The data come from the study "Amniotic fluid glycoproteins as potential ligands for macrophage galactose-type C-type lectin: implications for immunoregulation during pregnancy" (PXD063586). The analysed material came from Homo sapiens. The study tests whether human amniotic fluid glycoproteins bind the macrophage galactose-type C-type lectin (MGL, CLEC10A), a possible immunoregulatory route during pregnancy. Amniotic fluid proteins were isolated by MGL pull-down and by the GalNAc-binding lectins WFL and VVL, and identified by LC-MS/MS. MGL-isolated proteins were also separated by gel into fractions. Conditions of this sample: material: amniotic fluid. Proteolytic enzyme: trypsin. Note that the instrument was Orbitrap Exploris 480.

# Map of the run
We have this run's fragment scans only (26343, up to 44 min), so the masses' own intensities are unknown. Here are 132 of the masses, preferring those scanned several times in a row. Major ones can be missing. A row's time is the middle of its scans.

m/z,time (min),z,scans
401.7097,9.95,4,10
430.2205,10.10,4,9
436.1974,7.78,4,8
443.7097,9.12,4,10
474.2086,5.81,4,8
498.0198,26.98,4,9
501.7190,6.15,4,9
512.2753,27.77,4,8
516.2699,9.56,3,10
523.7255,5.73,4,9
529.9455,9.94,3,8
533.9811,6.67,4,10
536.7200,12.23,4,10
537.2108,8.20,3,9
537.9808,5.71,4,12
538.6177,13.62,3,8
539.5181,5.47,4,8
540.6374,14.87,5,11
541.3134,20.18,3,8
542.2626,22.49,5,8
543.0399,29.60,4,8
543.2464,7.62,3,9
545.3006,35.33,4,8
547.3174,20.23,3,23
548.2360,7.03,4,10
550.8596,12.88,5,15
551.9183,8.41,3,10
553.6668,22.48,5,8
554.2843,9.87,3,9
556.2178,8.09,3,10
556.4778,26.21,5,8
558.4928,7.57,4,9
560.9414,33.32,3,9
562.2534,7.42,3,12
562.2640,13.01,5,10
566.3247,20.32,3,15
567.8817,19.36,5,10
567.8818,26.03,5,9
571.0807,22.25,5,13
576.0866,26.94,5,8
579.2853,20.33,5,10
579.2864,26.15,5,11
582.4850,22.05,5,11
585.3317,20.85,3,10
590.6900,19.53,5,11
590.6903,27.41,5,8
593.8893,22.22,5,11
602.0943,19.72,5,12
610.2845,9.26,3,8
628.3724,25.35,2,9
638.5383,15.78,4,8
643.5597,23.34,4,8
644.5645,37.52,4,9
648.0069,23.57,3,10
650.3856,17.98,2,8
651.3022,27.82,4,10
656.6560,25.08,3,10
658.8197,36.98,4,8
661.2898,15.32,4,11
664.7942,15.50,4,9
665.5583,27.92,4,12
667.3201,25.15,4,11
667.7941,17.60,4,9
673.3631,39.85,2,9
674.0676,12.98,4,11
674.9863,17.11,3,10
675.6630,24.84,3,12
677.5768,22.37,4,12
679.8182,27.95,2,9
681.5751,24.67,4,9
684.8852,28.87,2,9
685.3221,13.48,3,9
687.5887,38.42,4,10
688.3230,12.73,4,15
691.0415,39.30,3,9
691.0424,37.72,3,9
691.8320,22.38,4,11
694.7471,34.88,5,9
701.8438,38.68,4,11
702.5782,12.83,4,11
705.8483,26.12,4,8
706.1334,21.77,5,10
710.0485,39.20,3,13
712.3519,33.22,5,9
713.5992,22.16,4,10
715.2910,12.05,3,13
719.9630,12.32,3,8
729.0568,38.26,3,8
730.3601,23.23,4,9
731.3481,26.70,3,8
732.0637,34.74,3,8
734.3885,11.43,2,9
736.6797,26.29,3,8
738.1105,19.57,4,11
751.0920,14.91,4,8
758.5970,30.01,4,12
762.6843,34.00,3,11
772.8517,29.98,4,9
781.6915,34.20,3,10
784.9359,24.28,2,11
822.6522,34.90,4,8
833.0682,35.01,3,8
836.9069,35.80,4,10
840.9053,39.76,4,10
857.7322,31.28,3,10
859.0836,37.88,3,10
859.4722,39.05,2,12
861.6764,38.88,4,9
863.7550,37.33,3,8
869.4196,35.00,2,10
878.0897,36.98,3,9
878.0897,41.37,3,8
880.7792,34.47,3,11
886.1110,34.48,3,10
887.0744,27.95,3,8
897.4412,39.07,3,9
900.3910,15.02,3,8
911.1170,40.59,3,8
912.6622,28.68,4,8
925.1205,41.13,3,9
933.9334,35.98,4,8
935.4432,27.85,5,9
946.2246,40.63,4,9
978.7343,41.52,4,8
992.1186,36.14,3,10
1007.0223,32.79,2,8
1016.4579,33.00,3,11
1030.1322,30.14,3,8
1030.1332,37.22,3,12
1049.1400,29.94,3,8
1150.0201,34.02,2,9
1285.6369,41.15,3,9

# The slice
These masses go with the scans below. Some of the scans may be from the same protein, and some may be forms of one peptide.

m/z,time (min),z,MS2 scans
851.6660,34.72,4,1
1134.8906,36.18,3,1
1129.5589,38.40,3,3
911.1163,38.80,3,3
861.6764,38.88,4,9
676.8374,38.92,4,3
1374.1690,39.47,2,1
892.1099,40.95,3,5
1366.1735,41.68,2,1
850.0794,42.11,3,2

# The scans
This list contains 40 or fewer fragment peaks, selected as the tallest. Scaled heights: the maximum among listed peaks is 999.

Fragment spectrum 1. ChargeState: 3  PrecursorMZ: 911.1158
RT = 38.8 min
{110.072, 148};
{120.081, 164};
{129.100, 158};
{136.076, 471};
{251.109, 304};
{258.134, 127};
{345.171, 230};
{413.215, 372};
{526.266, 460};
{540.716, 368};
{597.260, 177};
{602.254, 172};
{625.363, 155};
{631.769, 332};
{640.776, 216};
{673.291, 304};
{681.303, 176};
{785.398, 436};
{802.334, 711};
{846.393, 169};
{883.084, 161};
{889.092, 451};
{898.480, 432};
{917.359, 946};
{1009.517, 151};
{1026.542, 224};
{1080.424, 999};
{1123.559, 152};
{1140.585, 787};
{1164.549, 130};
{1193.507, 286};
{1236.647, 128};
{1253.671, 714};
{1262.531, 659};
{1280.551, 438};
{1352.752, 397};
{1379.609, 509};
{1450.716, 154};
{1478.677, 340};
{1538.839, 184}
Marked peaks: {"413.22": "y(3)", "625.36": "y(5)", "785.40": "y(6)", "898.48": "y(7)", "1026.54": "y(8)", "1140.59": "y(9)", "1253.67": "y(10)", "1538.84": "y(13)", "345.17": "b(2)", "602.25": "b(4)", "673.29": "b(5)", "802.33": "b(6)", "917.36": "b(7)", "1080.42": "b(8)", "540.72": "b(8)++", "1193.51": "b(9)", "597.26": "b(9)++", "1280.55": "b(10)", "640.78": "b(10)++", "1379.61": "b(11)", "1478.68": "b(12)", "1009.52": "y(8)-NH3", "1123.56": "y(9)-NH3", "1236.65": "y(10)-NH3", "1262.53": "b(10)-H2O", "631.77": "b(10)-H2O++", "681.30": "b(11)-H2O++", "110.07": "imm H", "136.08": "imm Y"}
Rank 1: (cam)-RMPC(cam)AEDYLSVVLNQLC(cam)VLHEK
Confidence in the match: 55%
Could also be: RM(cam)PC(cam)AEDYLSVVLNQLC(cam)VLHEK - 15%
Localization is not certain.
Source protein: Albumin (ALB, P02768), if the peptide is right

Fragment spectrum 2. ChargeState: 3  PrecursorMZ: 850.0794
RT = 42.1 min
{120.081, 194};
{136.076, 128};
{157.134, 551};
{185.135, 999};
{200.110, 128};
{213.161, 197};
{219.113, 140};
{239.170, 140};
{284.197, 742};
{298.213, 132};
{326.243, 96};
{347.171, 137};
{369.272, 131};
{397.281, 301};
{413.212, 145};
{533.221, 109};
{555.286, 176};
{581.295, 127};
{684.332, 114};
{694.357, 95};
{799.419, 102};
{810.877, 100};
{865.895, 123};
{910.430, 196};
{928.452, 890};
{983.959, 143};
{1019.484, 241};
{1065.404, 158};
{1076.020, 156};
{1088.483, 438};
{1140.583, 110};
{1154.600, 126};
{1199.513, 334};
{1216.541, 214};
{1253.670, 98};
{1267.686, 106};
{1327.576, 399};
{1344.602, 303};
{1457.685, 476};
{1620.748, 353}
Marked peaks: {"413.21": "y(3)", "799.42": "y(6)", "1154.60": "y(9)", "1267.69": "y(10)", "1065.40": "b(9)-H2O", "136.08": "imm Y"}
Rank 1: M(ox)PC(cam)AEDYLSVVLNQLC(pam)VLHEK
Confidence in the match: 35%
Source protein: Albumin (ALB, P02768), if the peptide is right

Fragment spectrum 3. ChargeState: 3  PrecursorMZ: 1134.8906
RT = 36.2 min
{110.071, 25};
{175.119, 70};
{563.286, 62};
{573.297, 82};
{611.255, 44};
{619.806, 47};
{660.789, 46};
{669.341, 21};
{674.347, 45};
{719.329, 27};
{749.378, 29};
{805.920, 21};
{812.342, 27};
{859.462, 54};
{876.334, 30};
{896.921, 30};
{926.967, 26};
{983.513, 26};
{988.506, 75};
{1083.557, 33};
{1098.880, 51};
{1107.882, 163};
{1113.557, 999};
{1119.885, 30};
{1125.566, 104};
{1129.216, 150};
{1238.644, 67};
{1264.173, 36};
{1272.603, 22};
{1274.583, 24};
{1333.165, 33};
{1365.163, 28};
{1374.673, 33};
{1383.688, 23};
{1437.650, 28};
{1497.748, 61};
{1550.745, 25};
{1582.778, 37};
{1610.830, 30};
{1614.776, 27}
Marked peaks: {"175.12": "y(1)", "573.30": "y(5)", "674.35": "y(6)", "859.46": "y(7)", "988.51": "y(8)", "1125.57": "y(9)", "563.29": "y(9)++", "1238.64": "y(10)", "1497.75": "y(12)", "749.38": "y(12)++", "1610.83": "y(13)", "805.92": "y(13)++", "926.97": "y(15)++", "983.51": "y(16)++", "1264.17": "y(21)++", "876.33": "b(7)", "1437.65": "b(12)", "719.33": "b(12)++", "1550.75": "b(13)", "896.92": "b(15)++", "1272.60": "b(21)++", "1365.16": "b(22)++", "1614.78": "b(27)++", "611.26": "b(10)-H2O++", "1274.58": "b(11)-CH4SO", "660.79": "b(11)-H2O++", "1113.56": "precursor-CH4SO+++", "1129.22": "precursor-NH3+++", "110.07": "imm H"}
Rank 1: RM(ox)PC(cam)AEDYLSVVLNQLC(cam)VLHEK(cam)TPVSDR
Confidence in the match: 40%
Source protein: Albumin (ALB, P02768), if the peptide is right

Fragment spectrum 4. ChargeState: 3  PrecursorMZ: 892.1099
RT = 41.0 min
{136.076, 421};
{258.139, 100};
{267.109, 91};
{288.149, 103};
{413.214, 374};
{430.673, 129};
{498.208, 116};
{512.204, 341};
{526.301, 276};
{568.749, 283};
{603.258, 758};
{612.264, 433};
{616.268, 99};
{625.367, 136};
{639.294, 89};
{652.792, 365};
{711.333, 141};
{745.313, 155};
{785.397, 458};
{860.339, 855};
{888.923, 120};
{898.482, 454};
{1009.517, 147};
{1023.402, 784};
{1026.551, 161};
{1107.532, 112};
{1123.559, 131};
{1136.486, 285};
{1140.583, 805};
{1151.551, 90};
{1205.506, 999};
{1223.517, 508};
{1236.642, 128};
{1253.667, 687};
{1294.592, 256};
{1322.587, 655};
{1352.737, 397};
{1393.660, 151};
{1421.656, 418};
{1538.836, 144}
Marked peaks: {"413.21": "y(3)", "526.30": "y(4)", "625.37": "y(5)", "785.40": "y(6)", "898.48": "y(7)", "1140.58": "y(9)", "1253.67": "y(10)", "1352.74": "y(11)", "1538.84": "y(13)", "288.15": "b(2)", "616.27": "b(5)", "745.31": "b(6)", "860.34": "b(7)", "430.67": "b(7)++", "1023.40": "b(8)", "512.20": "b(8)++", "1136.49": "b(9)", "568.75": "b(9)++", "1223.52": "b(10)", "612.26": "b(10)++", "1322.59": "b(11)", "1421.66": "b(12)", "711.33": "b(12)++", "888.92": "b(15)++", "1009.52": "y(8)-NH3", "1123.56": "y(9)-NH3", "1236.64": "y(10)-NH3", "1205.51": "b(10)-H2O", "603.26": "b(10)-H2O++", "652.79": "b(11)-H2O++", "1294.59": "a(11)", "1393.66": "a(12)", "267.11": "HE internal", "136.08": "imm Y"}
Rank 1: RMPC(cam)AEDYLSVVLNQLC(cam)VLHEK
Confidence in the match: 99%
Source protein: Albumin (ALB, P02768)

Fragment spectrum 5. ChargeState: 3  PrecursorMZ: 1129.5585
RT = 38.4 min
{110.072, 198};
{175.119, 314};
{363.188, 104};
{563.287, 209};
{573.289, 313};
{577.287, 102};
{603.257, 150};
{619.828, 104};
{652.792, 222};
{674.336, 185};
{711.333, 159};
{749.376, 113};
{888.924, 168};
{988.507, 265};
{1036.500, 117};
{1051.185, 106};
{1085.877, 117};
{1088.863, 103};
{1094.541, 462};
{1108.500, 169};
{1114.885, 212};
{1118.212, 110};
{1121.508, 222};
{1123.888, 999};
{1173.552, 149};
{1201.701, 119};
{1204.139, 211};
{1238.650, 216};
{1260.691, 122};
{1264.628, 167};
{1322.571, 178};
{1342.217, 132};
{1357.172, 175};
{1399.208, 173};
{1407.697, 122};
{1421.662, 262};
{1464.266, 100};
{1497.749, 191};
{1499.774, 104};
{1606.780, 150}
Marked peaks: {"175.12": "y(1)", "988.51": "y(8)", "563.29": "y(9)++", "1238.65": "y(10)", "619.83": "y(10)++", "1497.75": "y(12)", "749.38": "y(12)++", "1421.66": "b(12)", "711.33": "b(12)++", "888.92": "b(15)++", "1357.17": "b(22)++", "1407.70": "b(23)++", "1606.78": "b(27)++", "603.26": "b(10)-H2O++", "652.79": "b(11)-H2O++", "1123.89": "precursor-NH3+++", "110.07": "imm H"}
Rank 1: RMPC(cam)AEDYLSVVLNQLC(cam)VLHEK(cam)TPVSDR
Confidence in the match: 30%
Could also be: RMPC(cam)AEDYLSVVLNQLC(cam)VLHE(cam)KTPVSDR - 5%
Localization is not certain.
Source protein: Albumin (ALB, P02768), if the peptide is right

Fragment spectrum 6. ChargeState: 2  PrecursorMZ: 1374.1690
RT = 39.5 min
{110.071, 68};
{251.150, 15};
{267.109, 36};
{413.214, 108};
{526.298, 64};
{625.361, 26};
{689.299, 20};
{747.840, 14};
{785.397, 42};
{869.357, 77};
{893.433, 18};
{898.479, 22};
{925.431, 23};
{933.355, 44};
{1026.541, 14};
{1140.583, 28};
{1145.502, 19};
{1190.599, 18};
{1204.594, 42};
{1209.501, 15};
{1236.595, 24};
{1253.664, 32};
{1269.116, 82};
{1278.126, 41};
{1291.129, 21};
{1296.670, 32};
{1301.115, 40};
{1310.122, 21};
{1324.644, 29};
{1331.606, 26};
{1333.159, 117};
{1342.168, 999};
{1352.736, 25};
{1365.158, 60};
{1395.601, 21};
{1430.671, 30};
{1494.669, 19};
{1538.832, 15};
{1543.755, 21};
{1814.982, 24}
Compared with scan 4, this peptide measures about 73.02 Da heavier. Shared peaks include scan 4's y(4), y(5), y(6), y(7), y(9), y(10), y(11) and y(13). Shifted by that mass, divided by the ion's charge: that scan's b(7) to 933.36, b(9) to 1209.50, b(11) to 1395.60, b(12) to 1494.67, b(12)++ to 747.84.
Marked peaks: {"413.21": "y(3)", "526.30": "y(4)", "625.36": "y(5)", "785.40": "y(6)", "898.48": "y(7)", "1026.54": "y(8)", "1140.58": "y(9)", "1253.66": "y(10)", "1352.74": "y(11)", "1538.83": "y(13)", "1814.98": "y(15)", "933.36": "b(7)", "1209.50": "b(9)", "1395.60": "b(11)", "1494.67": "b(12)", "747.84": "b(12)++", "925.43": "b(15)++", "1236.60": "b(20)++", "1301.12": "b(21)++", "869.36": "b(7)-CH4SO", "1145.50": "b(9)-CH4SO", "1331.61": "b(11)-CH4SO", "1430.67": "b(12)-CH4SO", "1543.76": "b(13)-CH4SO", "1342.17": "precursor-CH4SO++", "1365.16": "precursor-H2O++", "110.07": "imm H"}
Rank 1: (cam)-RM(ox)PC(cam)AEDYLSVVLNQLC(cam)VLHEK
Confidence in the match: 50%
Could also be: RM(ox)PC(cam)AE(cam)DYLSVVLNQLC(cam)VLHEK - 10%; RM(ox)PC(cam)AED(cam)YLSVVLNQLC(cam)VLHEK - 10%
Localization is not certain.
Source protein: Albumin (ALB, P02768), if the peptide is right

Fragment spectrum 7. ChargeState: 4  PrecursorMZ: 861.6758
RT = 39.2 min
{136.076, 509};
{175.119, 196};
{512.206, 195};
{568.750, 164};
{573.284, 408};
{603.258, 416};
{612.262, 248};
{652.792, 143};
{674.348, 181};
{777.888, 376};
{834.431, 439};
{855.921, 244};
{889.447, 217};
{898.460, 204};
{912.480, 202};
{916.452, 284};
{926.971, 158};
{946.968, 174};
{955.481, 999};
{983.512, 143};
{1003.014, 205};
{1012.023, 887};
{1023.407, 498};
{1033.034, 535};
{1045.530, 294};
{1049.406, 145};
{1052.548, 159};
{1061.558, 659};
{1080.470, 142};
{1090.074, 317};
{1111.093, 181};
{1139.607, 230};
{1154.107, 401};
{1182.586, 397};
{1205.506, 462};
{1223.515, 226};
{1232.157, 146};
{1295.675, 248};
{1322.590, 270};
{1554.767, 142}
Compared with scan 4, the neutral mass is about 769.37 Da heavier. Recurring here: scan 4's b(8), b(8)++, b(9)++, b(10), b(10)++ and b(11). Moved by the same mass: that scan's y(3) to 1182.59 (y(9) here), y(4) to 1295.68 (y(10) here), y(6) to 1554.77 (y(12) here).
Marked peaks: {"175.12": "y(1)", "674.35": "y(6)", "1045.53": "y(8)", "1182.59": "y(9)", "1295.68": "y(10)", "1554.77": "y(12)", "777.89": "y(12)++", "834.43": "y(13)++", "898.46": "y(14)++", "955.48": "y(15)++", "1012.02": "y(16)++", "1061.56": "y(17)++", "1111.09": "y(18)++", "1023.41": "b(8)", "512.21": "b(8)++", "568.75": "b(9)++", "1223.52": "b(10)", "612.26": "b(10)++", "1322.59": "b(11)", "889.45": "y(14)-H2O++", "946.97": "y(15)-NH3++", "1003.01": "y(16)-H2O++", "1052.55": "y(17)-H2O++", "1205.51": "b(10)-H2O", "603.26": "b(10)-H2O++", "652.79": "b(11)-H2O++", "136.08": "imm Y"}
Rank 1: RMPC(cam)AEDYLSVVLNQLC(cam)VLHEK(glut)TPVSDR
Confidence in the match: 85%
Source protein: Albumin (ALB, P02768)

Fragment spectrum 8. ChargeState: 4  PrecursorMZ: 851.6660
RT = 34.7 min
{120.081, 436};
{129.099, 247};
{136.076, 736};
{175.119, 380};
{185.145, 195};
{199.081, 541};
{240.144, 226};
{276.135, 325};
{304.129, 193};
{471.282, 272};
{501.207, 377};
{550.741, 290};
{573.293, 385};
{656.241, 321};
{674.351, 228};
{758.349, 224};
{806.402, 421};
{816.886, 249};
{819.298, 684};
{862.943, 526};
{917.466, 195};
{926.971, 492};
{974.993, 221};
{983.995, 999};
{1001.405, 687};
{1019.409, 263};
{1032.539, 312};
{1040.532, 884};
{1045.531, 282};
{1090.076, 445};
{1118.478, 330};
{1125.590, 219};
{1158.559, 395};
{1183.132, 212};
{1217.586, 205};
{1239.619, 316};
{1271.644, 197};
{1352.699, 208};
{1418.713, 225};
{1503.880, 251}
Marked peaks: {"175.12": "y(1)", "573.29": "y(5)", "674.35": "y(6)", "1239.62": "y(10)", "806.40": "y(13)++", "984.00": "y(16)++", "1183.13": "y(20)++", "974.99": "y(16)-H2O++", "240.14": "b(2)-CH4SO", "136.08": "imm Y"}
Rank 1: RM(ox)PC(cam)AEDYLSVVLNQLC(cam)VLHEK(cm)TPVSDR
Confidence in the match: 35%
Source protein: Albumin (ALB, P02768), if the peptide is right

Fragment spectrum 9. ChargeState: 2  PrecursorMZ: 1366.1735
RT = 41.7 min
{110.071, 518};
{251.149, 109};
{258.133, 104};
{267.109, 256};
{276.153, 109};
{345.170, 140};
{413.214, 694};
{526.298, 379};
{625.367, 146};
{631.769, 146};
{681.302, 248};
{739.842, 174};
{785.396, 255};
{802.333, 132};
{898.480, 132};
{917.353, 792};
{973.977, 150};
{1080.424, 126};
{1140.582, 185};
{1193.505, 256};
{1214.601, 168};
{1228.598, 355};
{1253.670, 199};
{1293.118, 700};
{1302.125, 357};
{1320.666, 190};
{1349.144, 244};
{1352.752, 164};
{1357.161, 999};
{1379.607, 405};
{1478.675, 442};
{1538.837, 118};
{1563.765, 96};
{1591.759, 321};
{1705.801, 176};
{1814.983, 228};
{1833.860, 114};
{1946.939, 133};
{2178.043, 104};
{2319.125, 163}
Marked peaks: {"276.15": "y(2)", "413.21": "y(3)", "526.30": "y(4)", "625.37": "y(5)", "785.40": "y(6)", "898.48": "y(7)", "1140.58": "y(9)", "1253.67": "y(10)", "1538.84": "y(13)", "1814.98": "y(15)", "345.17": "b(2)", "802.33": "b(6)", "917.35": "b(7)", "1080.42": "b(8)", "1193.51": "b(9)", "1379.61": "b(11)", "1478.68": "b(12)", "739.84": "b(12)++", "1591.76": "b(13)", "1705.80": "b(14)", "1833.86": "b(15)", "1946.94": "b(16)", "973.98": "b(16)++", "2319.13": "b(19)", "1228.60": "b(20)++", "1293.12": "b(21)++", "681.30": "b(11)-H2O++", "1563.77": "a(13)", "1357.16": "precursor-H2O++", "251.15": "LH internal", "267.11": "HE internal", "110.07": "imm H"}
Rank 1: (cam)-RMPC(cam)AEDYLSVVLNQLC(cam)VLHEK
Confidence in the match: 30%
Could also be: RM(cam)PC(cam)AEDYLSVVLNQLC(cam)VLHEK - 30%; RMPC(cam)AE(cam)DYLSVVLNQLC(cam)VLHEK - 5%
Localization is not certain.
Source protein: Albumin (ALB, P02768), if the peptide is right

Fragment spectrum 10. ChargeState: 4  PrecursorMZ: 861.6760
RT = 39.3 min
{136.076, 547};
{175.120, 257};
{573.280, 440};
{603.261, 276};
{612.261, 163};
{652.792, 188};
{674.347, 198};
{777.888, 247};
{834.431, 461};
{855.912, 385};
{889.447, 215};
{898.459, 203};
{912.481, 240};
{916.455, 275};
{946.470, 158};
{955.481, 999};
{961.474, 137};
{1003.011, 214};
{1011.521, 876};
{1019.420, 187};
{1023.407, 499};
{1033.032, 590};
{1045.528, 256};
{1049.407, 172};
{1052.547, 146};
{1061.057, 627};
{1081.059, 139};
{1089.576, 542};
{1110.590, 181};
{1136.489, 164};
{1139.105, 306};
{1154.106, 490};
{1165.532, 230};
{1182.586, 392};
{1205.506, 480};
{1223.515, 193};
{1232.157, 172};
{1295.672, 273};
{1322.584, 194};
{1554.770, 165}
Marked peaks: {"175.12": "y(1)", "674.35": "y(6)", "1045.53": "y(8)", "1182.59": "y(9)", "1295.67": "y(10)", "1554.77": "y(12)", "777.89": "y(12)++", "834.43": "y(13)++", "898.46": "y(14)++", "955.48": "y(15)++", "1023.41": "b(8)", "1136.49": "b(9)", "1223.52": "b(10)", "612.26": "b(10)++", "1322.58": "b(11)", "1165.53": "y(9)-NH3", "889.45": "y(14)-H2O++", "946.47": "y(15)-H2O++", "1003.01": "y(16)-H2O++", "1052.55": "y(17)-H2O++", "1205.51": "b(10)-H2O", "603.26": "b(10)-H2O++", "652.79": "b(11)-H2O++", "136.08": "imm Y"}
Rank 1: RMPC(cam)AEDYLSVVLNQLC(cam)VLHEK(glut)TPVSDR
Confidence in the match: 35%
Source protein: Albumin (ALB, P02768), if the peptide is right

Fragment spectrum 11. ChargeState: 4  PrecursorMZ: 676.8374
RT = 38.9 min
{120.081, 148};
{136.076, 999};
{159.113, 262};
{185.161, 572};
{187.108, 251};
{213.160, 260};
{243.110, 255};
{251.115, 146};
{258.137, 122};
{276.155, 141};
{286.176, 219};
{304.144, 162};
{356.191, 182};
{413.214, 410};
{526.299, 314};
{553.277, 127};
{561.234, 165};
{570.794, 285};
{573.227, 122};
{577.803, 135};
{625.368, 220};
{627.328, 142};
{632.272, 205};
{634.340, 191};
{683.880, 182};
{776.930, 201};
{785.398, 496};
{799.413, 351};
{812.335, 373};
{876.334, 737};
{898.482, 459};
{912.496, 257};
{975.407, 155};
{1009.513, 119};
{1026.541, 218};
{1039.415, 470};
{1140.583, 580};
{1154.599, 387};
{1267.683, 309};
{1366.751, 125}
Against scan 4, this peptide measures about 30.01 Da heavier. The peaks in common include that scan's y(3), y(4) and y(5).
Marked peaks: {"276.16": "y(2)", "413.21": "y(3)", "526.30": "y(4)", "625.37": "y(5)", "799.41": "y(6)", "912.50": "y(7)", "1154.60": "y(9)", "577.80": "y(9)++", "1267.68": "y(10)", "634.34": "y(10)++", "1366.75": "y(11)", "683.88": "y(11)++", "776.93": "y(13)++", "304.14": "b(2)", "876.33": "b(7)", "812.34": "b(7)-CH4SO", "159.11": "SV-CO internal", "187.11": "SV internal", "213.16": "VL internal", "243.11": "NQ internal", "286.18": "SVV internal", "356.19": "LNQ internal", "136.08": "imm Y"}
Rank 1: RM(ox)PC(cam)AEDYLSVVLNQLC(pam)VLHEK
Confidence in the match: 85%
Source protein: Albumin (ALB, P02768)

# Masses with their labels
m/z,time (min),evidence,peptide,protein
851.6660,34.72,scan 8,RM(ox)PC(cam)AEDYLSVVLNQLC(cam)VLHEK(cm)TPVSDR (only a guess),"ALB, if the peptide is right"
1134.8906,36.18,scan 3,RM(ox)PC(cam)AEDYLSVVLNQLC(cam)VLHEK(cam)TPVSDR (only a guess),"ALB, if the peptide is right"
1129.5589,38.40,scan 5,RMPC(cam)AEDYLSVVLNQLC(cam)VLHEK(cam)TPVSDR (only a guess),"ALB, if the peptide is right"
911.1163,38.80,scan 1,(cam)-RMPC(cam)AEDYLSVVLNQLC(cam)VLHEK (uncertain),"ALB, if the peptide is right"
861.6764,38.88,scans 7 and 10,RMPC(cam)AEDYLSVVLNQLC(cam)VLHEK(glut)TPVSDR,ALB
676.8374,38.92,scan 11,RM(ox)PC(cam)AEDYLSVVLNQLC(pam)VLHEK,ALB
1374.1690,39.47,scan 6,(cam)-RM(ox)PC(cam)AEDYLSVVLNQLC(cam)VLHEK (uncertain),"ALB, if the peptide is right"
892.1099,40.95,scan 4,RMPC(cam)AEDYLSVVLNQLC(cam)VLHEK,ALB
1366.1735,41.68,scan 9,(cam)-RMPC(cam)AEDYLSVVLNQLC(cam)VLHEK (only a guess),"ALB, if the peptide is right"
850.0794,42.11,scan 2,M(ox)PC(cam)AEDYLSVVLNQLC(pam)VLHEK (only a guess),"ALB, if the peptide is right"

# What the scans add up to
- Scans 4, 7 and 11: 2 peptides of Albumin (ALB, P02768). These scans cover residues 469-496 of its 609 residues. Scans 1, 2, 3, 5, 6, 8, 9 and 10 may belong here too.